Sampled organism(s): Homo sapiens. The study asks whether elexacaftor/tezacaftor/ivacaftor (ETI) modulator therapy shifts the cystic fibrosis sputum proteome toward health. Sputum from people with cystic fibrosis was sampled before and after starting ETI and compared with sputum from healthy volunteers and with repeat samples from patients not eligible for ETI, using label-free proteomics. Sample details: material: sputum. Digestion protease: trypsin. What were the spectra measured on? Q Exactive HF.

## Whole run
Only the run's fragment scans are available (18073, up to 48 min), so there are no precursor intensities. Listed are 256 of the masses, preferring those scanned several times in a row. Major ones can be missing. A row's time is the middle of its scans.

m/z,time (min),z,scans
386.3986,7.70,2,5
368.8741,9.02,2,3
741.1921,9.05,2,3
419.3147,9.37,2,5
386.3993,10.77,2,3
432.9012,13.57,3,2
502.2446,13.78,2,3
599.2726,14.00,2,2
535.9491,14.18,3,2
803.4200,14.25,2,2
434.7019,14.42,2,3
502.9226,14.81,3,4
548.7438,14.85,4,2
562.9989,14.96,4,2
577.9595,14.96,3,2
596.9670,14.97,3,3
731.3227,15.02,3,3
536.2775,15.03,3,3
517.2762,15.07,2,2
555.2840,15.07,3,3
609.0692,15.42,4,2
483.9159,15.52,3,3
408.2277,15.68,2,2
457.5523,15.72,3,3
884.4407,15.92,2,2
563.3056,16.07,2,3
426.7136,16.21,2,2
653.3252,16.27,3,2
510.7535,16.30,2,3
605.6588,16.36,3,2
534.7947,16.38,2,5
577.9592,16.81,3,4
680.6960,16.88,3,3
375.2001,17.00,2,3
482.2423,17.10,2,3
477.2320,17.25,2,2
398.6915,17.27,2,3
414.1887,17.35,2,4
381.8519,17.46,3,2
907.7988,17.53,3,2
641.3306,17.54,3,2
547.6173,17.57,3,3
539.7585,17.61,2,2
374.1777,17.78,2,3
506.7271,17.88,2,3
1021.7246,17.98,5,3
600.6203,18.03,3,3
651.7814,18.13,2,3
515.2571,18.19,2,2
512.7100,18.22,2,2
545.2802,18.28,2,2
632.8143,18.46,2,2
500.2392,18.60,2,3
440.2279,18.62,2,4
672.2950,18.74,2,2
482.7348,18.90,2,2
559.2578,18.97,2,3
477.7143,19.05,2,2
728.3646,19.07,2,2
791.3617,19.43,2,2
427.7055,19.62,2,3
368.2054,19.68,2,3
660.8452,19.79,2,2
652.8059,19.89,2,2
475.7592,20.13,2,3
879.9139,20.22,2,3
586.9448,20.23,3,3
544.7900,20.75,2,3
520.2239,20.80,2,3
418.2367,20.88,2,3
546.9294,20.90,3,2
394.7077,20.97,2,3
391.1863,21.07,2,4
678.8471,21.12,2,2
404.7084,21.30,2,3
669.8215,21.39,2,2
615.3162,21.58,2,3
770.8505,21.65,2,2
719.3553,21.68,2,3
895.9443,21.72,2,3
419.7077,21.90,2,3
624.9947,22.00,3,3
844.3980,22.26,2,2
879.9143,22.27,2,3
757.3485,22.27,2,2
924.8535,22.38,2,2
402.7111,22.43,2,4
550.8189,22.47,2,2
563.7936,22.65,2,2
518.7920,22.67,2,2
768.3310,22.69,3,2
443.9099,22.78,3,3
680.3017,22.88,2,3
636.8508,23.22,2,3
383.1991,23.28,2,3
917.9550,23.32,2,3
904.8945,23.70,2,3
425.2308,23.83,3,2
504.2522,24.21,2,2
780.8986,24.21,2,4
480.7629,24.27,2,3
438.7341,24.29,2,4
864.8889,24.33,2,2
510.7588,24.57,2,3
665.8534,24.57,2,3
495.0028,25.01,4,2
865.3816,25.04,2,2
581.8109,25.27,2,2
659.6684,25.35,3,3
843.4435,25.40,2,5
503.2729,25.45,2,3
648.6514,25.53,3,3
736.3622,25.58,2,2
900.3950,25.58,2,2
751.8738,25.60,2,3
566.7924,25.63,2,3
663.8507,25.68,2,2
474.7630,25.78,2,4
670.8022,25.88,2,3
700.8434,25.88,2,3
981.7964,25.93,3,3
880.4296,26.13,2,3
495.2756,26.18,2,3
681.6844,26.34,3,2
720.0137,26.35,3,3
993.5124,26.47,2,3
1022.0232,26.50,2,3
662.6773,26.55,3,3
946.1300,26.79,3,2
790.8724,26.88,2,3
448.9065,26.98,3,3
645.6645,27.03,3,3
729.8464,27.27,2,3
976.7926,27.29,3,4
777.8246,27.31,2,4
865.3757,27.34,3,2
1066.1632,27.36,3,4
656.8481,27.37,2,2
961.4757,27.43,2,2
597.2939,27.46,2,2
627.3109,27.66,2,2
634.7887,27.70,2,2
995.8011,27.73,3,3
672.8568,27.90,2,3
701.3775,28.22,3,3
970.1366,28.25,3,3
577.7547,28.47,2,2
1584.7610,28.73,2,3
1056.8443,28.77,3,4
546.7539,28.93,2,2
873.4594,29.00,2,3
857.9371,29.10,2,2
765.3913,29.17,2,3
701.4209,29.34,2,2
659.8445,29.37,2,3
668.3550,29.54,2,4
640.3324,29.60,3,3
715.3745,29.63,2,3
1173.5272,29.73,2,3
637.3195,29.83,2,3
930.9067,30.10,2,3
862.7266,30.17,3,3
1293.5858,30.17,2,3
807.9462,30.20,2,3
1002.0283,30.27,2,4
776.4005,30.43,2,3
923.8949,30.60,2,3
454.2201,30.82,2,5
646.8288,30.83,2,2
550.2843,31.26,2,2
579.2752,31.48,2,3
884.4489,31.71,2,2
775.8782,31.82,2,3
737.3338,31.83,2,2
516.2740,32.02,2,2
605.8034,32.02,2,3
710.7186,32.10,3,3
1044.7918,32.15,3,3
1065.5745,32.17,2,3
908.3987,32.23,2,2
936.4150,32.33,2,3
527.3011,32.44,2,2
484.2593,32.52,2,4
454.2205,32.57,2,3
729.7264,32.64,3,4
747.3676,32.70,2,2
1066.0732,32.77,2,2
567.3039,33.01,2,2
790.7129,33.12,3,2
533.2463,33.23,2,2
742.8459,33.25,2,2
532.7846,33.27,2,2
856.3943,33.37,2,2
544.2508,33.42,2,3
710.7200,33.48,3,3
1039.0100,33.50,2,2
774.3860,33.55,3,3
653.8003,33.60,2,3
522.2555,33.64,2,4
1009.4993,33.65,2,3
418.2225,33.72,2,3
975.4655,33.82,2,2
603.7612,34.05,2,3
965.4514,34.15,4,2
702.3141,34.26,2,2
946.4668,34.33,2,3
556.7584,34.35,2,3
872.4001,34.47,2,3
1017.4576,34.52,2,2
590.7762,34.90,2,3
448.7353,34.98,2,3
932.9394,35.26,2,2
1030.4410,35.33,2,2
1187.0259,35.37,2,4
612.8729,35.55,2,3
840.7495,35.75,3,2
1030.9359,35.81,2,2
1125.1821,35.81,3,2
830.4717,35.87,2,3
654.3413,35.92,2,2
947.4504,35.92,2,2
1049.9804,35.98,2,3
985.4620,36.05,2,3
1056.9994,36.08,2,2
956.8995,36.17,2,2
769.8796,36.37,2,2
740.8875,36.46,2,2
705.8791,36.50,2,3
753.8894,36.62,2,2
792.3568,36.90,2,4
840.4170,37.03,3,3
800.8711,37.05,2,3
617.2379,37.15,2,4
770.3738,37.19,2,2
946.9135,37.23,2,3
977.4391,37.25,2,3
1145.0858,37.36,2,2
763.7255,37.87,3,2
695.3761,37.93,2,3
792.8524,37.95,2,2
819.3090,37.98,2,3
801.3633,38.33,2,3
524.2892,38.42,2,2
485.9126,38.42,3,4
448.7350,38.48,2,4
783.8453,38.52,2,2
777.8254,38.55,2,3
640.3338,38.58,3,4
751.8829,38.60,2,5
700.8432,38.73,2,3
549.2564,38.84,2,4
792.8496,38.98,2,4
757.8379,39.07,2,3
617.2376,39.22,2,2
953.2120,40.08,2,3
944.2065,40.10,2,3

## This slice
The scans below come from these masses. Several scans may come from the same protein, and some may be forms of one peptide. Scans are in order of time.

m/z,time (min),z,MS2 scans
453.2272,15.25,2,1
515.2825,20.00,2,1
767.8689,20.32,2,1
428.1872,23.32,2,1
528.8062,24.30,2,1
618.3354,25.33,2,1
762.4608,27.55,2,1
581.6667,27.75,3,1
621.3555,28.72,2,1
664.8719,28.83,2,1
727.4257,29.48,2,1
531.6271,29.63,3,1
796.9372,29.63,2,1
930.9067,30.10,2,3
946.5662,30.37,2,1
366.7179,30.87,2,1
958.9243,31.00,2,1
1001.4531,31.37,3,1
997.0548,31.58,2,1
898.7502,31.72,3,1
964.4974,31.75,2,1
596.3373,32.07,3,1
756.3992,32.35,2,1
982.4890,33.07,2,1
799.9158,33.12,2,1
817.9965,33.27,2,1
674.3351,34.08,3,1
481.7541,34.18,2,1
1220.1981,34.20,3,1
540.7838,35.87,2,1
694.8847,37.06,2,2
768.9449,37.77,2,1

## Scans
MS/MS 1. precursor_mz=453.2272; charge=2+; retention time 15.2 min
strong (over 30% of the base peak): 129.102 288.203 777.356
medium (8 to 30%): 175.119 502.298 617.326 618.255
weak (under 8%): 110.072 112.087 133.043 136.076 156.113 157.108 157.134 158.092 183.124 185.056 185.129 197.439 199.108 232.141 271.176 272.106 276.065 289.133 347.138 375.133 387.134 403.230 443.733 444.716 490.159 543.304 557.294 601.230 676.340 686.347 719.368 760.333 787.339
Peak annotations:
| m/z | ion |
|---|---|
| 175.119 | y1 +R |
| 288.203 | y2 +I |
| 403.230 | y3 +D |
| 502.298 | y4 +V |
| 617.326 | y5 +D |
| 777.356 | y6 +C[+57.0215] |
| 289.133 | b2 +KC[+57.0215] |
| 618.255 | b5 +DVD |
| 157.108 | y1-H2O |
| 158.092 | y1-NH3 |
| 271.176 | y2-NH3 |
| 760.333 | y6-NH3 |
| 272.106 | b2-NH3 |
| 387.134 | b3-NH3 |
| 601.230 | b5-NH3 |
| 444.716 | parent-NH3++ |
| 276.065 | internal C[+57.0215]D |
| 375.133 | internal C[+57.0215]DV |
| 490.159 | internal C[+57.0215]DVD |
| 112.087 | imm. R-NH3 |
| 133.043 | imm. C(cam) |
Call: KC[+57.0215]DVDIR
Match confidence: 99%

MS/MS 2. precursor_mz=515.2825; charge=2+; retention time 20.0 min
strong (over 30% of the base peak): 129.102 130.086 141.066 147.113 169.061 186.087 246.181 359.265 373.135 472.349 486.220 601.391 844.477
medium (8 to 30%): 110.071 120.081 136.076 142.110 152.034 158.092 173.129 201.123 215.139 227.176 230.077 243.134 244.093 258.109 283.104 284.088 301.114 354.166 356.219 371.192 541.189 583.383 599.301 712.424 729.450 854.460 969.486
Peak annotations:
| m/z | ion |
|---|---|
| 147.113 | y1 +K |
| 246.181 | y2 +V |
| 359.265 | y3 +L |
| 472.349 | y4 +L |
| 601.391 | y5 +E |
| 729.450 | y6 +Q |
| 844.477 | y7 +D |
| 186.087 | b2 +AN |
| 301.114 | b3 +D |
| 129.102 | y1-H2O |
| 130.086 | y1-NH3 |
| 583.383 | y5-H2O |
| 712.424 | y6-NH3 |
| 169.061 | b2-NH3 |
| 283.104 | b3-H2O |
| 284.088 | b3-NH3 |
| 541.189 | b5-NH3 |
| 158.092 | a2 |
| 215.139 | internal EL-CO |
| 227.176 | internal LL |
| 230.077 | internal ND |
| 243.134 | internal EL |
| 244.093 | internal DQ |
| 258.109 | internal QE |
| 356.219 | internal ELL |
| 371.192 | internal QEL |
| 373.135 | internal DQE |
| 486.220 | internal DQEL |
Call: ANDQELLVK
Match confidence: 99%

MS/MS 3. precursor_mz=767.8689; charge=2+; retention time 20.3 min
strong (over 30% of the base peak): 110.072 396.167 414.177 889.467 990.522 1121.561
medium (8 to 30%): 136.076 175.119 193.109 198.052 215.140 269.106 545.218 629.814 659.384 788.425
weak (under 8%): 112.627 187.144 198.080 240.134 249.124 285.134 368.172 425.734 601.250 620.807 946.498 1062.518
Peak annotations:
| m/z | ion |
|---|---|
| 175.119 | y1 +R |
| 659.384 | y6 |
| 788.425 | y7 +E |
| 889.467 | y8 +T |
| 990.522 | y9 +T |
| 1121.561 | y10 +M |
| 629.814 | y11++ +H |
| 414.177 | b3 +EFH |
| 545.218 | b4 +M |
| 620.807 | y11-H2O++ |
| 396.167 | b3-H2O |
| 249.124 | a2 |
| 187.144 | internal TI-CO |
| 215.140 | internal TI |
| 269.106 | internal HM |
| 285.134 | internal FH |
| 110.072 | imm. H |
Call: EFHMTTEAQATIR
Match confidence: 99%

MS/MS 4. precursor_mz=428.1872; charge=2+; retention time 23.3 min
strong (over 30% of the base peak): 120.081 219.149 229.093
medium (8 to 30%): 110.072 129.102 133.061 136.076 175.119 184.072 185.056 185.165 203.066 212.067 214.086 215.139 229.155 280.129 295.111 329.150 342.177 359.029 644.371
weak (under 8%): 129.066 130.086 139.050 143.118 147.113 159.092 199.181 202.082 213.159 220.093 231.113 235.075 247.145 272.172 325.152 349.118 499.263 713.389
Peak annotations:
| m/z | ion |
|---|---|
| 133.061 | y1 +N |
| 220.093 | y2 +S |
| 229.093 | b2 +NN |
| 342.177 | b3 +I |
| 202.082 | y2-H2O |
| 203.066 | y2-NH3 |
| 349.118 | y3-H2O |
| 212.067 | b2-NH3 |
| 325.152 | b3-NH3 |
| 235.075 | internal M[+15.9949]S |
| 295.111 | internal FM[+15.9949] |
| 120.081 | imm. F |
Call: NNIFM[+15.9949]SN
Match confidence: 98%

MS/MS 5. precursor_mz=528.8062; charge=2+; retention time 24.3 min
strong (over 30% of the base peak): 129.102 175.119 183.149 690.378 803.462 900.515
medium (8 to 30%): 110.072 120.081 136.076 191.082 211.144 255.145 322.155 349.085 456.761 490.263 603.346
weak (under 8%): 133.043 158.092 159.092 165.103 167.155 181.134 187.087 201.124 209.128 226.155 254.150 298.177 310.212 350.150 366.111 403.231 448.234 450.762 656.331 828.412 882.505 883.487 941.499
Peak annotations:
| m/z | ion |
|---|---|
| 175.119 | y1 +R |
| 403.231 | y3 +ID |
| 490.263 | y4 +S |
| 603.346 | y5 +L |
| 690.378 | y6 +S |
| 803.462 | y7 +I |
| 900.515 | y8 +P |
| 450.762 | y8++ |
| 254.150 | b2 +[+57.0215]-VP |
| 158.092 | y1-NH3 |
| 883.487 | y8-NH3 |
| 129.102 | a1 |
| 226.155 | a2 |
| 183.149 | internal PI-CO |
| 201.124 | internal IS |
| 211.144 | internal PI |
| 298.177 | internal PIS |
Call: [+57.0215]-VPISLSIDR
Match confidence: 85%

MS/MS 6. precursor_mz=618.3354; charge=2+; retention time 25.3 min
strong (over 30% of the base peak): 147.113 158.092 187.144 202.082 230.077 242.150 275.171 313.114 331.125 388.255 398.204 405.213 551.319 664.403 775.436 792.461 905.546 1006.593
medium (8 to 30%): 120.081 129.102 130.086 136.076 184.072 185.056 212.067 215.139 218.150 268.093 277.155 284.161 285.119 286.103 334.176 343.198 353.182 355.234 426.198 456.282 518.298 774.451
Peak annotations:
| m/z | ion |
|---|---|
| 147.113 | y1 +K |
| 218.150 | y2 +A |
| 275.171 | y3 +G |
| 388.255 | y4 +L |
| 551.319 | y5 +Y |
| 664.403 | y6 +L |
| 792.461 | y7 +Q |
| 905.546 | y8 +I |
| 1006.593 | y9 +T |
| 230.077 | b2 +[+57.0215]-GD |
| 331.125 | b3 +T |
| 129.102 | y1-H2O |
| 130.086 | y1-NH3 |
| 775.436 | y7-NH3 |
| 212.067 | b2-H2O |
| 313.114 | b3-H2O |
| 426.198 | b4-H2O |
| 202.082 | a2 |
| 187.144 | internal TI-CO |
| 215.139 | internal TI |
| 242.150 | internal IQ |
| 277.155 | internal LY |
| 334.176 | internal YLG |
| 343.198 | internal TIQ |
| 355.234 | internal IQL |
| 405.213 | internal QLY |
| 456.282 | internal TIQL |
| 518.298 | internal IQLY |
| 136.076 | imm. Y |
Call: [+57.0215]-GDTIQLYLGAK
Match confidence: 70%

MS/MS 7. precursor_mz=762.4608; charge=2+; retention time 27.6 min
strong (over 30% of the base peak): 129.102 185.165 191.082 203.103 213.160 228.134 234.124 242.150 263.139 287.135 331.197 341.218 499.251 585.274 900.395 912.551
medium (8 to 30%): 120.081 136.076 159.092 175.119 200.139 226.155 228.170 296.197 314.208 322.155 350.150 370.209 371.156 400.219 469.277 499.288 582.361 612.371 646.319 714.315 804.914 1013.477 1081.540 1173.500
Peak annotations:
| m/z | ion |
|---|---|
| 203.103 | y2 +PS |
| 331.197 | y3 +K |
| 912.551 | y8 |
| 213.160 | b2 +VI |
| 314.208 | b3 +T |
| 499.288 | b5 +AN |
| 612.371 | b6 +I |
| 296.197 | b3-H2O |
| 185.165 | a2 |
| 287.135 | internal TAN |
| 341.218 | internal NIL |
| 370.209 | internal QLQ |
| 400.219 | internal ITAN |
| 469.277 | internal NILQ |
Call: VITANILQLQVKPS
Match confidence: 90%

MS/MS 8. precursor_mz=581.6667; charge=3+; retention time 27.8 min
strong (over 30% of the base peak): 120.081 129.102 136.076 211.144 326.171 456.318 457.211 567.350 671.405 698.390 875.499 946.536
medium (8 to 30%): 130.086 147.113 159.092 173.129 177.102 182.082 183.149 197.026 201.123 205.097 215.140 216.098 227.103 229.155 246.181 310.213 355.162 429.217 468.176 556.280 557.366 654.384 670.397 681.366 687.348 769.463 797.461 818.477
Peak annotations:
| m/z | ion |
|---|---|
| 147.113 | y1 +K |
| 246.181 | y2 +V |
| 456.318 | y4 +PL |
| 557.366 | y5 +T |
| 671.405 | y6 +N |
| 818.477 | y7 +F |
| 875.499 | y8 +G |
| 946.536 | y9 +A |
| 567.350 | b5 |
| 698.390 | b6 +M |
| 797.461 | b7 +V |
| 129.102 | y1-H2O |
| 130.086 | y1-NH3 |
| 229.155 | y2-NH3 |
| 654.384 | y6-NH3 |
| 681.366 | b6-NH3 |
| 670.397 | a6 |
| 769.463 | a7 |
| 177.102 | internal GF-CO |
| 183.149 | internal IP-CO |
| 205.097 | internal GF |
| 211.144 | internal IP |
| 216.098 | internal NT |
| 310.213 | internal PLV |
| 326.171 | internal PLD |
| 457.211 | internal PLDM |
| 556.280 | internal PLDMV |
| 120.081 | imm. F |
Call: KIPLDMVAGFNTPLVK
Match confidence: 99%

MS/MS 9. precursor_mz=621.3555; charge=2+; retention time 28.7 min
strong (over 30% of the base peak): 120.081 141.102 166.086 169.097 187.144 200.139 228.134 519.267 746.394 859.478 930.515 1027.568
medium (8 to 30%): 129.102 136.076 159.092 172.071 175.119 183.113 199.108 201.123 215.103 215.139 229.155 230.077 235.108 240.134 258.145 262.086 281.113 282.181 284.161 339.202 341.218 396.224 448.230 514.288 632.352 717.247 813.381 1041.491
Peak annotations:
| m/z | ion |
|---|---|
| 175.119 | y1 +R |
| 448.230 | y3 +SW |
| 519.267 | y4 +A |
| 632.352 | y5 +L |
| 746.394 | y6 +N |
| 859.478 | y7 +L |
| 930.515 | y8 +A |
| 1027.568 | y9 +P |
| 514.288 | y9++ |
| 215.139 | b2 +TL |
| 187.144 | a2 |
| 141.102 | internal PA-CO |
| 169.097 | internal PA |
| 200.139 | internal LN-CO |
| 228.134 | internal LN |
| 282.181 | internal LPA |
| 341.218 | internal LNL |
| 396.224 | internal PALN |
| 159.092 | imm. W |
Call: TLPALNLASWR
Match confidence: 99%

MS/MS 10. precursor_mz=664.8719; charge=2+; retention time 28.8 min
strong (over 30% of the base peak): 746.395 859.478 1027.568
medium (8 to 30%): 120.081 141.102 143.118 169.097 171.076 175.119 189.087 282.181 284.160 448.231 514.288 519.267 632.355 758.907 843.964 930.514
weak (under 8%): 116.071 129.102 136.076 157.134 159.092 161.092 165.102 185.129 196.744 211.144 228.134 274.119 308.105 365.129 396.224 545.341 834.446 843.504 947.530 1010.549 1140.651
Relative to scan 9, this peptide measures about 87.03 Da heavier. The peaks in common include scan 9's y3, y4, y5, y6, y7, y8, y9 and y9++.
Peak annotations:
| m/z | ion |
|---|---|
| 175.119 | y1 +R |
| 448.231 | y3 +SW |
| 519.267 | y4 +A |
| 632.355 | y5 +L |
| 746.395 | y6 +N |
| 859.478 | y7 +L |
| 930.514 | y8 +A |
| 1027.568 | y9 +P |
| 514.288 | y9++ |
| 1140.651 | y10 +L |
| 189.087 | b2 +ST |
| 1010.549 | y9-NH3 |
| 171.076 | b2-H2O |
| 284.160 | b3-H2O |
| 161.092 | a2 |
| 141.102 | internal PA-CO |
| 157.134 | internal AL-CO |
| 169.097 | internal PA |
| 185.129 | internal AL |
| 211.144 | internal LP |
| 228.134 | internal LN |
| 274.119 | internal SW |
| 282.181 | internal LPA |
| 396.224 | internal PALN |
| 159.092 | imm. W |
Call: STLPALNLASWR
Match confidence: 99%

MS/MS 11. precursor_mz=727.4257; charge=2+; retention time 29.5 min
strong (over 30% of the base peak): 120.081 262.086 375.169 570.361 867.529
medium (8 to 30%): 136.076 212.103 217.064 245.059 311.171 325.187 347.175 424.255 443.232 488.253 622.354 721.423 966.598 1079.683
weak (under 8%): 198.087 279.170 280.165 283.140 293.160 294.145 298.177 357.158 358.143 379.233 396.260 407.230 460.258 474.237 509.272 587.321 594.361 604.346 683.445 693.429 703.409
Peak annotations:
| m/z | ion |
|---|---|
| 570.361 | y5 |
| 683.445 | y6 +L |
| 867.529 | y8 +PS |
| 966.598 | y9 +V |
| 1079.683 | y10 +L |
| 262.086 | b2 +M[+15.9949]N |
| 375.169 | b3 +L |
| 488.253 | b4 +L |
| 587.321 | b5 +V |
| 198.087 | b2-CH4SO |
| 245.059 | b2-NH3 |
| 311.171 | b3-CH4SO |
| 357.158 | b3-H2O |
| 358.143 | b3-NH3 |
| 424.255 | b4-CH4SO |
| 347.175 | a3 |
| 460.258 | a4 |
| 212.103 | internal PN |
| 280.165 | internal PSL-H2O |
| 298.177 | internal PSL |
| 325.187 | internal LPN |
| 509.272 | internal PSLPN |
| 622.354 | internal PSLPNL |
Call: M[+15.9949]NLLVPSLPNLVK
Match confidence: 99%

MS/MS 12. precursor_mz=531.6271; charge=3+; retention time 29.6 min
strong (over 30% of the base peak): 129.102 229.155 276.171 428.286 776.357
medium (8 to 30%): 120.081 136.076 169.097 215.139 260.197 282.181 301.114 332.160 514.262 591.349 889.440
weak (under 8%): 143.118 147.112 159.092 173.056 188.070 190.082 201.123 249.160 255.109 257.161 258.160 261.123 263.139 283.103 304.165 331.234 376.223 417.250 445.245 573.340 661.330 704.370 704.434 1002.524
Peak annotations:
| m/z | ion |
|---|---|
| 147.112 | y1 +K |
| 260.197 | y2 +I |
| 331.234 | y3 +A |
| 428.286 | y4 +P |
| 591.349 | y5 +Y |
| 704.434 | y6 +L |
| 514.262 | b4 |
| 661.330 | b5 +F |
| 776.357 | b6 +D |
| 889.440 | b7 +L |
| 1002.524 | b8 +L |
| 129.102 | y1-H2O |
| 255.109 | b2-NH3 |
| 282.181 | internal PAI |
| 332.160 | internal YPA |
| 445.245 | internal LYPA |
| 120.081 | imm. F |
| 136.076 | imm. Y |
Call: DRLEFDLLYPAIK
Match confidence: 99%

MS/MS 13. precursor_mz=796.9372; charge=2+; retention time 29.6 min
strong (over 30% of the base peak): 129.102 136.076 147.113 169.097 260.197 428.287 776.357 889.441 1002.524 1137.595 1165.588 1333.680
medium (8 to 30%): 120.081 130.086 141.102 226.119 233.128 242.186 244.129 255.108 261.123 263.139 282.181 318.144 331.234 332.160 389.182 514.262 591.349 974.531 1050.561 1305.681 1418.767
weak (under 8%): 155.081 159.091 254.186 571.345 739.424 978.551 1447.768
The same neutral mass as scan 12, at another charge and at about the same time. The peaks in common include that scan's b6, b7, b8, y1, y2, y3, y4 and y5.
Peak annotations:
| m/z | ion |
|---|---|
| 147.113 | y1 +K |
| 260.197 | y2 +I |
| 331.234 | y3 +A |
| 428.287 | y4 +P |
| 591.349 | y5 +Y |
| 739.424 | y12++ |
| 514.262 | b4 |
| 776.357 | b6 +FD |
| 889.441 | b7 +L |
| 1002.524 | b8 +L |
| 1165.588 | b9 +Y |
| 1333.680 | b11 +PA |
| 129.102 | y1-H2O |
| 130.086 | y1-NH3 |
| 242.186 | y2-H2O |
| 255.108 | b2-NH3 |
| 974.531 | a8 |
| 1137.595 | a9 |
| 1305.681 | a11 |
| 141.102 | internal PA-CO |
| 169.097 | internal PA |
| 233.128 | internal YP-CO |
| 261.123 | internal YP |
| 282.181 | internal PAI |
| 332.160 | internal YPA |
| 120.081 | imm. F |
| 136.076 | imm. Y |
Call: DRLEFDLLYPAIK
Match confidence: 99%

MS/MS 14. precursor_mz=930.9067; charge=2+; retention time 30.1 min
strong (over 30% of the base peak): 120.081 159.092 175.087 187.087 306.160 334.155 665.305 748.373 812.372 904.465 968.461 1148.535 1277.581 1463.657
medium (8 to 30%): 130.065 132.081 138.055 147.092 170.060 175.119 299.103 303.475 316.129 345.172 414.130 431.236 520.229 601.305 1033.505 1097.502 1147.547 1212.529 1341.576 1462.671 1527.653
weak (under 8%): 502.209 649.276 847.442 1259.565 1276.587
Peak annotations:
| m/z | ion |
|---|---|
| 175.119 | y1 +R |
| 431.236 | y3 +QQ |
| 665.305 | y5 +SM[+15.9949] |
| 812.372 | y6 +F |
| 968.461 | y8 +GV |
| 1097.502 | y9 +E |
| 1212.529 | y10 +N[+0.9840] |
| 1341.576 | y11 +E |
| 1527.653 | y12 +W |
| 334.155 | b2 +FW |
| 520.229 | b3 +W |
| 649.276 | b4 +E |
| 601.305 | y5-CH4SO |
| 748.373 | y6-CH4SO |
| 847.442 | y7-CH4SO |
| 904.465 | y8-CH4SO |
| 1033.505 | y9-CH4SO |
| 1148.535 | y10-CH4SO |
| 1277.581 | y11-CH4SO |
| 1463.657 | y12-CH4SO |
| 306.160 | a2 |
| 316.129 | internal WE |
| 502.209 | internal WWE |
| 120.081 | imm. F |
| 159.092 | imm. W |
Call: FWWEN[+0.9840]EGVFSM[+15.9949]QQR
Match confidence: 99%

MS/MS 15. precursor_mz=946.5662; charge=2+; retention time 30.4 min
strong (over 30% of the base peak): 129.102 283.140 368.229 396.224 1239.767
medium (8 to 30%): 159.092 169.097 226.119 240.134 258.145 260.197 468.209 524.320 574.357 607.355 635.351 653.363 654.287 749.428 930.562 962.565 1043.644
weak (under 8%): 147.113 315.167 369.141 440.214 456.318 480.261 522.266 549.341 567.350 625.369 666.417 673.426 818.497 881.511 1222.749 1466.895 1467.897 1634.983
Peak annotations:
| m/z | ion |
|---|---|
| 147.113 | y1 +K |
| 260.197 | y2 +L |
| 574.357 | y5 +NTV |
| 673.426 | y6 +V |
| 930.562 | y9 +GSL |
| 1043.644 | y10 +L |
| 1239.767 | y12 +PV |
| 1466.895 | y15 +GGI |
| 1634.983 | y17 +PA |
| 258.145 | b2 +EK |
| 653.363 | b7 |
| 962.565 | b10 +PVL |
| 129.102 | y1-H2O |
| 1222.749 | y12-NH3 |
| 240.134 | b2-H2O |
| 522.266 | b6-H2O |
| 635.351 | b7-H2O |
| 625.369 | a7 |
| 169.097 | internal PA |
| 226.119 | internal PAG |
| 283.140 | internal PAGG |
| 315.167 | internal VNT |
| 396.224 | internal PAGGI |
| 567.350 | internal PVLGSL |
| 1467.897 | y15 isotope |
Call: EKPAGGIPVLGSLVNTVLK
Match confidence: 99%

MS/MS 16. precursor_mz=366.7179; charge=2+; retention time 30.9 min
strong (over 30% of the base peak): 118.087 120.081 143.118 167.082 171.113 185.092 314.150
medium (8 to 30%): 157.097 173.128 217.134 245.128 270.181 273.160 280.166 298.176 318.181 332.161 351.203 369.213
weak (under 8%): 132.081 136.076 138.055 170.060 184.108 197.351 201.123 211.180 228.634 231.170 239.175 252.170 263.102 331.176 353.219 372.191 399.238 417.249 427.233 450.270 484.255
Peak annotations:
| m/z | ion |
|---|---|
| 118.087 | y1 +V |
| 231.170 | y2 +I |
| 171.113 | b2 +AV |
| 318.181 | b3 +F |
| 484.255 | b5-H2O |
| 143.118 | a2 |
| 157.097 | internal PS-CO |
| 167.082 | internal PS-H2O |
| 173.128 | internal SI-CO |
| 185.092 | internal PS |
| 201.123 | internal SI |
| 217.134 | internal FP-CO |
| 245.128 | internal FP |
| 280.166 | internal PSI-H2O |
| 298.176 | internal PSI |
| 314.150 | internal FPS-H2O |
| 332.161 | internal FPS |
| 120.081 | imm. F |
Call: AVFPSIV
Match confidence: 85%

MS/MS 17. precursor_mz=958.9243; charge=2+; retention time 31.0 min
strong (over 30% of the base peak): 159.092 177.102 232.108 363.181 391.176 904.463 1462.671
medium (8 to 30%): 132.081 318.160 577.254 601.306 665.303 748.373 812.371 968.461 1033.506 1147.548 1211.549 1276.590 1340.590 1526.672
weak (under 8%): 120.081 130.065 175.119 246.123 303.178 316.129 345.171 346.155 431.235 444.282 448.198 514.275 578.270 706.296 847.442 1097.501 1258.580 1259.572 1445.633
Against scan 14, the neutral mass is about 56.04 Da heavier. Recurring here: scan 14's y1, y3, y5, y6, y8 and y9.
Peak annotations:
| m/z | ion |
|---|---|
| 175.119 | y1 +R |
| 303.178 | y2 +Q |
| 431.235 | y3 +Q |
| 578.270 | y4 +M[+15.9949] |
| 665.303 | y5 +S |
| 812.371 | y6 +F |
| 968.461 | y8 +GV |
| 1097.501 | y9 +E |
| 1211.549 | y10 +N |
| 1340.590 | y11 +E |
| 1526.672 | y12 +W |
| 391.176 | b2 +[+57.0215]-FW |
| 577.254 | b3 +W |
| 706.296 | b4 +E |
| 514.275 | y4-CH4SO |
| 601.306 | y5-CH4SO |
| 748.373 | y6-CH4SO |
| 847.442 | y7-CH4SO |
| 904.463 | y8-CH4SO |
| 1033.506 | y9-CH4SO |
| 1147.548 | y10-CH4SO |
| 1276.590 | y11-CH4SO |
| 1462.671 | y12-CH4SO |
| 177.102 | a1 |
| 363.181 | a2 |
| 316.129 | internal WE |
| 120.081 | imm. F |
| 159.092 | imm. W |
Call: [+57.0215]-FWWENEGVFSM[+15.9949]QQR
Match confidence: 70%

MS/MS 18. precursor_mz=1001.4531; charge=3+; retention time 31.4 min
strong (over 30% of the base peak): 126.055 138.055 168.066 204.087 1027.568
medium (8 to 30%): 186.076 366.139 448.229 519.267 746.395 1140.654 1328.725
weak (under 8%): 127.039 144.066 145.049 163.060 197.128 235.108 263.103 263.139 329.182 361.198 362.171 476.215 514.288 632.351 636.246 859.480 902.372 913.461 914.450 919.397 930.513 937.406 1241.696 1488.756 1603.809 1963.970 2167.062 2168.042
Peak annotations:
| m/z | ion |
|---|---|
| 361.198 | y2 +WR |
| 448.229 | y3 +S |
| 519.267 | y4 +A |
| 632.351 | y5 +L |
| 746.395 | y6 +N |
| 859.480 | y7 +L |
| 930.513 | y8 +A |
| 1027.568 | y9 +P |
| 514.288 | y9++ |
| 1140.654 | y10 +L |
| 1241.696 | y11 +T |
| 1328.725 | y12 +S |
| 1488.756 | y13 +C[+57.0215] |
| 263.103 | b2 +DF |
| 362.171 | b3 +V |
| 476.215 | b4 +N |
| 636.246 | b5 +C[+57.0215] |
| 937.406 | b8 +STL |
| 919.397 | b8-H2O |
| 235.108 | a2 |
| 138.055 | oxonium HexNAc fragment |
| 144.066 | oxonium HexNAc fragment |
| 168.066 | oxonium HexNAc-2H2O |
| 186.076 | oxonium HexNAc-H2O |
| 204.087 | oxonium HexNAc |
| 366.139 | oxonium HexHexNAc |
| 1963.970 | Y0 |
| 2167.062 | Y1 |
Call: DFVNC[+57.0215]STLPALNLASWR plus an N-glycan near 1038 Da; its composition is open
Match confidence: 90%

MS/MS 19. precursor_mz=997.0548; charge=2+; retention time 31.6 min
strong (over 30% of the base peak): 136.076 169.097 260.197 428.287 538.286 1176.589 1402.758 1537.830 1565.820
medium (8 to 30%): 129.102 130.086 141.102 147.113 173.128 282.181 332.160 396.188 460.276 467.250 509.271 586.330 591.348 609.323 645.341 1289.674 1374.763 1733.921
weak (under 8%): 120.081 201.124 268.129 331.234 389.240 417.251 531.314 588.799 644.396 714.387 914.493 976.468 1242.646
Relative to scan 13, this peptide measures about 400.24 Da heavier. Recurring here: scan 13's y1, y2, y3, y4 and y5. Shifted by that mass: that scan's b4 to 914.493 (b8 here), b6 to 1176.589 (b10 here), b7 to 1289.674 (b11 here), b8 to 1402.758 (b12 here), b9 to 1565.820 (b13 here).
Peak annotations:
| m/z | ion |
|---|---|
| 147.113 | y1 +K |
| 260.197 | y2 +I |
| 331.234 | y3 +A |
| 428.287 | y4 +P |
| 591.348 | y5 +Y |
| 201.124 | b2 +SL |
| 914.493 | b8 |
| 1176.589 | b10 +FD |
| 588.799 | b10++ |
| 1289.674 | b11 +L |
| 645.341 | b11++ |
| 1402.758 | b12 +L |
| 1565.820 | b13 +Y |
| 1733.921 | b15 +PA |
| 129.102 | y1-H2O |
| 130.086 | y1-NH3 |
| 173.128 | a2 |
| 1374.763 | a12 |
| 1537.830 | a13 |
| 141.102 | internal PA-CO |
| 169.097 | internal PA |
| 282.181 | internal PAI |
| 332.160 | internal YPA |
| 120.081 | imm. F |
| 136.076 | imm. Y |
Call: SLSIDRLEFDLLYPAIK
Match confidence: 99%

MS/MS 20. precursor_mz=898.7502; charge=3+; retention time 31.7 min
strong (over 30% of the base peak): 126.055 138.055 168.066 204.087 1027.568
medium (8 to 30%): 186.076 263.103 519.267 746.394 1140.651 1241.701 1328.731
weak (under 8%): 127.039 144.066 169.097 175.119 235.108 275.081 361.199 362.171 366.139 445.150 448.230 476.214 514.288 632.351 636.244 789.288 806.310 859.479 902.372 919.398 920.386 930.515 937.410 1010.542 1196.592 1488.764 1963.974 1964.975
Peak annotations: -
Call: no reliable match

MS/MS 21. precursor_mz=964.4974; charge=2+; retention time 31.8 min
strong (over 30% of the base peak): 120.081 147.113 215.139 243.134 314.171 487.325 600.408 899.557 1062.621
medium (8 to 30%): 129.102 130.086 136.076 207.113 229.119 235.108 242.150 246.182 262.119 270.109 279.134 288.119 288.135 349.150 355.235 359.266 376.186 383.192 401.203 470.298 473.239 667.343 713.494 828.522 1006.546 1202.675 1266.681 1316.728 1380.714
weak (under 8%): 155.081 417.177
Peak annotations:
| m/z | ion |
|---|---|
| 147.113 | y1 +K |
| 246.182 | y2 +V |
| 359.266 | y3 +L |
| 487.325 | y4 +Q |
| 600.408 | y5 +L |
| 713.494 | y6 +L |
| 828.522 | y7 +D |
| 899.557 | y8 +A |
| 1062.621 | y9 +Y |
| 1266.681 | y11 +GM[+15.9949] |
| 1380.714 | y12 +N |
| 243.134 | b2 +IE |
| 314.171 | b3 +A |
| 401.203 | b4 +S |
| 129.102 | y1-H2O |
| 130.086 | y1-NH3 |
| 470.298 | y4-NH3 |
| 1202.675 | y11-CH4SO |
| 1316.728 | y12-CH4SO |
| 383.192 | b4-H2O |
| 215.139 | a2 |
| 207.113 | internal SF-CO |
| 229.119 | internal DL |
| 235.108 | internal SF |
| 242.150 | internal LQ |
| 262.119 | internal FN |
| 270.109 | internal EAS-H2O |
| 288.119 | internal EAS |
| 349.150 | internal SFN |
| 355.235 | internal LLQ |
| 120.081 | imm. F |
| 136.076 | imm. Y |
Call: IEASFNGM[+15.9949]YADLLQLVK
Match confidence: 99%

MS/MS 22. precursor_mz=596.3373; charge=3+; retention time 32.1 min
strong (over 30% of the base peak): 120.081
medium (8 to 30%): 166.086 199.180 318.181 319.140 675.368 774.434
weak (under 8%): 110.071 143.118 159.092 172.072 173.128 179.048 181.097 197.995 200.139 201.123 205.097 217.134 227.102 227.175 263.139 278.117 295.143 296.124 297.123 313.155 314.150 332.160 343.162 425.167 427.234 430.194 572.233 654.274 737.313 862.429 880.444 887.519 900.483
Peak annotations:
| m/z | ion |
|---|---|
| 173.128 | y3++ +VVK |
| 675.368 | y6 +SQD |
| 774.434 | y7 +V |
| 887.519 | y8 +I |
| 343.162 | b3 +LDN |
| 900.483 | b8 |
| 201.123 | a2 |
| 199.180 | internal LI-CO |
| 227.175 | internal LI |
| 314.150 | internal PFS-H2O |
| 332.160 | internal PFS |
| 430.194 | internal VSQD |
| 120.081 | imm. F |
Call: LDNIPFSLIVSQDVVK
Match confidence: 55%

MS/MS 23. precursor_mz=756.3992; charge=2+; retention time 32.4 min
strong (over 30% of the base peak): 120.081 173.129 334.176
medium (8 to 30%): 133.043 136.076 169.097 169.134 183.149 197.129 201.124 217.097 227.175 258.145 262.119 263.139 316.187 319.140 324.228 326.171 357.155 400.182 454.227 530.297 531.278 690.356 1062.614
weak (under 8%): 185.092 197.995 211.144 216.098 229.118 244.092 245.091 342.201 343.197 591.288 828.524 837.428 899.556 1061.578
Against scan 21, the neutral mass is about 416.20 Da lighter. Shared peaks include scan 21's y7, y8 and y9.
Peak annotations:
| m/z | ion |
|---|---|
| 828.524 | y7 |
| 899.556 | y8 +A |
| 1062.614 | y9 +Y |
| 262.119 | b2 +FN |
| 319.140 | b3 +G |
| 245.091 | b2-NH3 |
| 342.201 | internal DLL |
| 120.081 | imm. F |
| 136.076 | imm. Y |
Call: FNGMYADLLQLVK
Match confidence: 90%

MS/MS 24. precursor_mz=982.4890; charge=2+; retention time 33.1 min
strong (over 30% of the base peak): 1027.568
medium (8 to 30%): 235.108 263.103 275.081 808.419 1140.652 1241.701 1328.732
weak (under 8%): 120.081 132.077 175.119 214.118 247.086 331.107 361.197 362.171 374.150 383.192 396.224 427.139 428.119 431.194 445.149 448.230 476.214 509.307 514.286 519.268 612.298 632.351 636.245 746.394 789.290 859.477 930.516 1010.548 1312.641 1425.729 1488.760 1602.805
Compared with scan 10, the neutral mass is about 635.23 Da heavier. Recurring here: that scan's y4, y5, y6, y7, y8, y9, y9++ and y10.
Peak annotations:
| m/z | ion |
|---|---|
| 175.119 | y1 +R |
| 361.197 | y2 +W |
| 448.230 | y3 +S |
| 519.268 | y4 +A |
| 632.351 | y5 +L |
| 746.394 | y6 +N |
| 859.477 | y7 +L |
| 930.516 | y8 +A |
| 1027.568 | y9 +P |
| 514.286 | y9++ |
| 1140.652 | y10 +L |
| 1241.701 | y11 +T |
| 1328.732 | y12 +S |
| 1488.760 | y13 +C[+57.0215] |
| 1602.805 | y14 +N |
| 263.103 | b2 +DF |
| 362.171 | b3 +V |
| 476.214 | b4 +N |
| 636.245 | b5 +C[+57.0215] |
| 1010.548 | y9-NH3 |
| 235.108 | a2 |
| 214.118 | internal VN |
| 247.086 | internal NC[+57.0215]-CO |
| 275.081 | internal NC[+57.0215] |
| 374.150 | internal VNC[+57.0215] |
| 396.224 | internal PALN |
| 509.307 | internal PALNL |
| 120.081 | imm. F |
Call: DFVNC[+57.0215]STLPALNLASWR
Match confidence: 99%

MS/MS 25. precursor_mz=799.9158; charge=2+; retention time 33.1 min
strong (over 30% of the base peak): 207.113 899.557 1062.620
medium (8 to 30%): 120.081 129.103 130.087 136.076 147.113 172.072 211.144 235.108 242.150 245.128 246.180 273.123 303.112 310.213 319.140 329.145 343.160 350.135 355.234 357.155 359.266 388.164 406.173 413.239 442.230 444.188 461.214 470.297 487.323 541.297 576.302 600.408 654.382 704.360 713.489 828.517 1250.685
Relative to scan 23, this peptide measures about 87.03 Da heavier. The peaks in common include scan 23's y7, y8 and y9. Moved by the same mass: scan 23's b3 to 406.173 (b4 here).
Peak annotations:
| m/z | ion |
|---|---|
| 147.113 | y1 +K |
| 246.180 | y2 +V |
| 359.266 | y3 +L |
| 487.323 | y4 +Q |
| 600.408 | y5 +L |
| 713.489 | y6 +L |
| 828.517 | y7 +D |
| 899.557 | y8 +A |
| 1062.620 | y9 +Y |
| 1250.685 | y11 +GM |
| 235.108 | b2 +SF |
| 406.173 | b4 +NG |
| 129.103 | y1-H2O |
| 130.087 | y1-NH3 |
| 470.297 | y4-NH3 |
| 388.164 | b4-H2O |
| 207.113 | a2 |
| 172.072 | internal NG |
| 242.150 | internal LQ |
| 303.112 | internal NGM |
| 319.140 | internal FNG |
| 350.135 | internal YAD |
| 355.234 | internal LLQ |
| 413.239 | internal ADLL |
| 120.081 | imm. F |
| 136.076 | imm. Y |
Call: SFNGMYADLLQLVK
Match confidence: 99%

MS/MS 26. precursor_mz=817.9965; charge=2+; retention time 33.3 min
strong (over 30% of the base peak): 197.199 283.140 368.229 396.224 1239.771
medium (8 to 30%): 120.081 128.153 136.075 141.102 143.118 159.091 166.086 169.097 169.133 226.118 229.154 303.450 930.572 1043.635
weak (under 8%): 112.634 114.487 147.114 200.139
Relative to scan 15, the neutral mass is about 257.14 Da lighter. Shared peaks include that scan's y1, y9, y10 and y12. Moved by the same mass: that scan's b7 to 396.224 (b5 here).
Peak annotations:
| m/z | ion |
|---|---|
| 147.114 | y1 +K |
| 930.572 | y9 |
| 1043.635 | y10 +L |
| 1239.771 | y12 +PV |
| 169.097 | b2 +PA |
| 226.118 | b3 +G |
| 283.140 | b4 +G |
| 396.224 | b5 +I |
| 141.102 | a2 |
| 368.229 | a5 |
Call: PAGGIPVLGSLVNTVLK
Match confidence: 90%

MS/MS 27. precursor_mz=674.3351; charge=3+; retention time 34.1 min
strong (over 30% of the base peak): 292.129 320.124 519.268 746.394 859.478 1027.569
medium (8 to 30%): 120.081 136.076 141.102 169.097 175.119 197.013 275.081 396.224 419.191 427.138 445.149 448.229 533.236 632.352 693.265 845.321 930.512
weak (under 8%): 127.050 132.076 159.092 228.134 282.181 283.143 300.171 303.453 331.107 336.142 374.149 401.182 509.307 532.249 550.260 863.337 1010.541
Against scan 24, the neutral mass is about 57.02 Da heavier. Shared peaks include that scan's y1, y3, y4, y5, y6, y7, y8 and y9. Moved by the same mass: that scan's b2 to 320.124, b3 to 419.191, b4 to 533.236, b5 to 693.265.
Peak annotations:
| m/z | ion |
|---|---|
| 175.119 | y1 +R |
| 448.229 | y3 +SW |
| 519.268 | y4 +A |
| 632.352 | y5 +L |
| 746.394 | y6 +N |
| 859.478 | y7 +L |
| 930.512 | y8 +A |
| 1027.569 | y9 +P |
| 320.124 | b2 +[+57.0215]-DF |
| 419.191 | b3 +V |
| 533.236 | b4 +N |
| 693.265 | b5 +C[+57.0215] |
| 1010.541 | y9-NH3 |
| 401.182 | b3-H2O |
| 863.337 | b7-H2O |
| 292.129 | a2 |
| 141.102 | internal PA-CO |
| 169.097 | internal PA |
| 228.134 | internal LN |
| 275.081 | internal NC[+57.0215] |
| 282.181 | internal LPA |
| 374.149 | internal VNC[+57.0215] |
| 396.224 | internal PALN |
| 509.307 | internal PALNL |
| 120.081 | imm. F |
| 159.092 | imm. W |
Call: [+57.0215]-DFVNC[+57.0215]STLPALNLASWR
Match confidence: 70%

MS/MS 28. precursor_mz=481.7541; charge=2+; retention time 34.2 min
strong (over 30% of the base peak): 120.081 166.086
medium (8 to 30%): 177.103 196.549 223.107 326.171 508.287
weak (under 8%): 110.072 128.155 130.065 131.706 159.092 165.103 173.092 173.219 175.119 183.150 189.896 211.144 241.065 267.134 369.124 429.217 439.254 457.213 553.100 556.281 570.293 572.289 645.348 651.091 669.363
Peak annotations:
| m/z | ion |
|---|---|
| 166.086 | y1 +F |
| 223.107 | y2 +G |
| 211.144 | b2 +IP |
| 439.254 | b4 +LD |
| 570.293 | b5 +M |
| 669.363 | b6 +V |
| 183.150 | a2 |
| 326.171 | internal PLD |
| 457.213 | internal PLDM |
| 556.281 | internal PLDMV |
| 120.081 | imm. F |
Call: IPLDMVAGF
Match confidence: 99%

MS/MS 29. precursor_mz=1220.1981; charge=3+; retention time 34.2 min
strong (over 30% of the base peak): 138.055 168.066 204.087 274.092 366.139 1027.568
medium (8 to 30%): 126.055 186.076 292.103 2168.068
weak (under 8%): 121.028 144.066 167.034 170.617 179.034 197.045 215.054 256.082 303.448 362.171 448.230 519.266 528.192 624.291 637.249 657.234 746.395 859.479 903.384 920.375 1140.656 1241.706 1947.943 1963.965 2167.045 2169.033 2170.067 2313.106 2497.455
Peak annotations:
| m/z | ion |
|---|---|
| 448.230 | y3 +SWR |
| 519.266 | y4 +A |
| 746.395 | y6 +NL |
| 859.479 | y7 +L |
| 1027.568 | y9 +PA |
| 1140.656 | y10 +L |
| 1241.706 | y11 +T |
| 362.171 | b3 +DFV |
| 920.375 | b8-NH3 |
| 138.055 | oxonium HexNAc fragment |
| 144.066 | oxonium HexNAc fragment |
| 168.066 | oxonium HexNAc-2H2O |
| 186.076 | oxonium HexNAc-H2O |
| 204.087 | oxonium HexNAc |
| 274.092 | oxonium NeuAc-H2O |
| 292.103 | oxonium NeuAc |
| 366.139 | oxonium HexHexNAc |
| 528.192 | oxonium Hex2HexNAc |
| 657.234 | oxonium HexHexNAcNeuAc |
| 1963.965 | Y0 |
| 2167.045 | Y1 |
| 2313.106 | Y1+Fuc |
Call: DFVN[+1694.6027]C[+57.0215]STLPALNLASWR
Match confidence: 90%

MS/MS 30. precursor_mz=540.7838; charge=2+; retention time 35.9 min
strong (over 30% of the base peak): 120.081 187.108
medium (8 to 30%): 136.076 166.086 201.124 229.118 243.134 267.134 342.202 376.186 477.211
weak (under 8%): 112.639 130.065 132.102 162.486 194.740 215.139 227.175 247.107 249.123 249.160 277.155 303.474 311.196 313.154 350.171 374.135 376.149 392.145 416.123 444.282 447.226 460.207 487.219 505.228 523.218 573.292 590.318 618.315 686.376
Peak annotations:
| m/z | ion |
|---|---|
| 187.108 | y2 +PA |
| 350.171 | y3 +Y |
| 243.134 | b2 +LE |
| 505.228 | b4 +FD |
| 618.315 | b5 +L |
| 487.219 | b4-H2O |
| 215.139 | a2 |
| 590.318 | a5 |
| 201.124 | internal DL-CO |
| 227.175 | internal LL |
| 229.118 | internal DL |
| 249.160 | internal LY-CO |
| 277.155 | internal LY |
| 342.202 | internal DLL |
| 374.135 | internal EFD-H2O |
| 376.186 | internal FDL |
| 392.145 | internal EFD |
| 120.081 | imm. F |
| 136.076 | imm. Y |
Call: LEFDLLYPA
Match confidence: 99%

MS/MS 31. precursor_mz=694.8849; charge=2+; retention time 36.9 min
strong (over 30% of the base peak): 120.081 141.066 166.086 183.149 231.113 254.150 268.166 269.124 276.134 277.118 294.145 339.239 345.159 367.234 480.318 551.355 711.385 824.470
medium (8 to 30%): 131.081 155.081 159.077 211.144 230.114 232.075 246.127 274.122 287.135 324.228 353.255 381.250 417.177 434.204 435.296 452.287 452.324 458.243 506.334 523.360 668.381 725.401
Peak annotations:
| m/z | ion |
|---|---|
| 166.086 | y1 +F |
| 294.145 | y2 +Q |
| 254.150 | b3 +VGP |
| 367.234 | b4 +L |
| 480.318 | b5 +L |
| 551.355 | b6 +A |
| 711.385 | b7 +C[+57.0215] |
| 824.470 | b8 +I |
| 276.134 | y2-H2O |
| 277.118 | y2-NH3 |
| 434.204 | y4-H2O |
| 339.239 | a4 |
| 452.324 | a5 |
| 523.360 | a6 |
| 131.081 | internal GT-CO |
| 141.066 | internal GT-H2O |
| 155.081 | internal GP |
| 159.077 | internal GT |
| 183.149 | internal PL-CO |
| 211.144 | internal PL |
| 230.114 | internal TQ |
| 232.075 | internal AC[+57.0215] |
| 246.127 | internal C[+57.0215]I-CO |
| 268.166 | internal GPL |
| 269.124 | internal GTQ-H2O |
| 274.122 | internal C[+57.0215]I |
| 287.135 | internal GTQ |
| 324.228 | internal PLL |
| 345.159 | internal LAC[+57.0215] |
| 381.250 | internal GPLL |
| 458.243 | internal LLAC[+57.0215] |
| 668.381 | internal PLLAC[+57.0215]I |
| 120.081 | imm. F |
Call: VGPLLAC[+57.0215]IIGTQF
Match confidence: 99%

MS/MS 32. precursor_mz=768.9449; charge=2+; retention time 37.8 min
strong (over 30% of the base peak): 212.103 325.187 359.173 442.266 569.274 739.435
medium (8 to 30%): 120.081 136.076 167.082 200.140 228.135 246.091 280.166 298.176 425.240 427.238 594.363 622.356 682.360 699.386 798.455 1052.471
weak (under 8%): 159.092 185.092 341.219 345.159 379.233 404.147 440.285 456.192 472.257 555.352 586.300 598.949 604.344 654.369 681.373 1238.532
Peak annotations:
| m/z | ion |
|---|---|
| 442.266 | y4 |
| 555.352 | y5 +L |
| 739.435 | y7 +PS |
| 228.135 | b2 +QV |
| 359.173 | b3 +M |
| 586.300 | b5 +NL |
| 699.386 | b6 +L |
| 798.455 | b7 +V |
| 425.240 | y4-NH3 |
| 456.192 | b4-NH3 |
| 569.274 | b5-NH3 |
| 681.373 | b6-H2O |
| 682.360 | b6-NH3 |
| 200.140 | a2 |
| 167.082 | internal PS-H2O |
| 185.092 | internal PS |
| 212.103 | internal PN |
| 246.091 | internal MN |
| 280.166 | internal PSL-H2O |
| 298.176 | internal PSL |
| 325.187 | internal LPN |
| 341.219 | internal NLL |
| 345.159 | internal VMN |
| 440.285 | internal NLLV |
| 472.257 | internal MNLL |
| 622.356 | internal PSLPNL |
Call: QVMNLLVPSLPNLV
Match confidence: 99%

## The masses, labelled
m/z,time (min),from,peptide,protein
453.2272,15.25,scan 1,KC[+57.0215]DVDIR,ACTG1 (or a close relative)
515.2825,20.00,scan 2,ANDQELLVK,BPIFB1
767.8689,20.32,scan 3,EFHMTTEAQATIR,BPIFB1
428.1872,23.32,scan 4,NNIFM[+15.9949]SN,MPO
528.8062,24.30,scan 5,[+57.0215]-VPISLSIDR,BPIFB1
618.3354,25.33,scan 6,[+57.0215]-GDTIQLYLGAK (uncertain),"BPIFB1, if the peptide is right"
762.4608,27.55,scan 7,VITANILQLQVKPS,BPIFB1
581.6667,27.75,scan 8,KIPLDMVAGFNTPLVK,BPIFB1
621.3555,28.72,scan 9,TLPALNLASWR,MPO
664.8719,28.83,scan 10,STLPALNLASWR,MPO
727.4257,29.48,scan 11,M[+15.9949]NLLVPSLPNLVK,BPIFB1
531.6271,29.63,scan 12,DRLEFDLLYPAIK,BPIFB1
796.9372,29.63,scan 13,DRLEFDLLYPAIK,BPIFB1
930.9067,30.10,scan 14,FWWEN[+0.9840]EGVFSM[+15.9949]QQR,MPO
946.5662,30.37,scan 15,EKPAGGIPVLGSLVNTVLK,BPIFB1
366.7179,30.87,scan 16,AVFPSIV,ACTG1 (or a close relative)
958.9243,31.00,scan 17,[+57.0215]-FWWENEGVFSM[+15.9949]QQR (uncertain),"MPO, if the peptide is right"
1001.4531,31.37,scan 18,"DFVNC[+57.0215]STLPALNLASWR with an N-glycan of about 1038 Da, composition not settled",MPO
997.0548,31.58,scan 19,SLSIDRLEFDLLYPAIK,BPIFB1
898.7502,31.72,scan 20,unknown,-
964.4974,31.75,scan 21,IEASFNGM[+15.9949]YADLLQLVK,BPIFB1
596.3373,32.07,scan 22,LDNIPFSLIVSQDVVK (uncertain),"BPIFB1, if the peptide is right"
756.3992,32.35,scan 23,FNGMYADLLQLVK,BPIFB1
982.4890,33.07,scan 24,DFVNC[+57.0215]STLPALNLASWR,MPO
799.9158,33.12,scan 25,SFNGMYADLLQLVK,BPIFB1
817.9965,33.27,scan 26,PAGGIPVLGSLVNTVLK,BPIFB1
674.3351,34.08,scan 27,[+57.0215]-DFVNC[+57.0215]STLPALNLASWR (uncertain),"MPO, if the peptide is right"
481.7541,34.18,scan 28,IPLDMVAGF,BPIFB1
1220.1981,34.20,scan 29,DFVN[+1694.6027]C[+57.0215]STLPALNLASWR,MPO
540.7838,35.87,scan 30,LEFDLLYPA,BPIFB1
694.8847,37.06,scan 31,VGPLLAC[+57.0215]IIGTQF,MPO
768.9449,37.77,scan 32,QVMNLLVPSLPNLV,BPIFB1

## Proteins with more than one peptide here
- Scans 1 and 16: 2 peptides of Actin, cytoplasmic 2 (ACTG1, P63261). These scans cover residues 29-35 and 284-290 of its 375 residues. Each could also come from a close relative.
- Scans 2, 3, 5, 7, 8, 11, 12, 13, 15, 19, 21, 23, 25, 26, 28, 30 and 32: 16 peptides of BPI fold-containing family B member 1 (BPIFB1, Q8TDL5). These scans cover residues 64-82, 89-126, 130-142, 183-197 and 204-240 of its 484 residues. Scans 6 and 22 may belong here too.
- Scans 4, 9, 10, 14, 18, 24, 29 and 31: 6 peptides of Myeloperoxidase (MPO, P05164). These scans cover residues 657-669, 678-691, 715-721 and 726-742 of its 745 residues. Scans 17 and 27 may belong here too.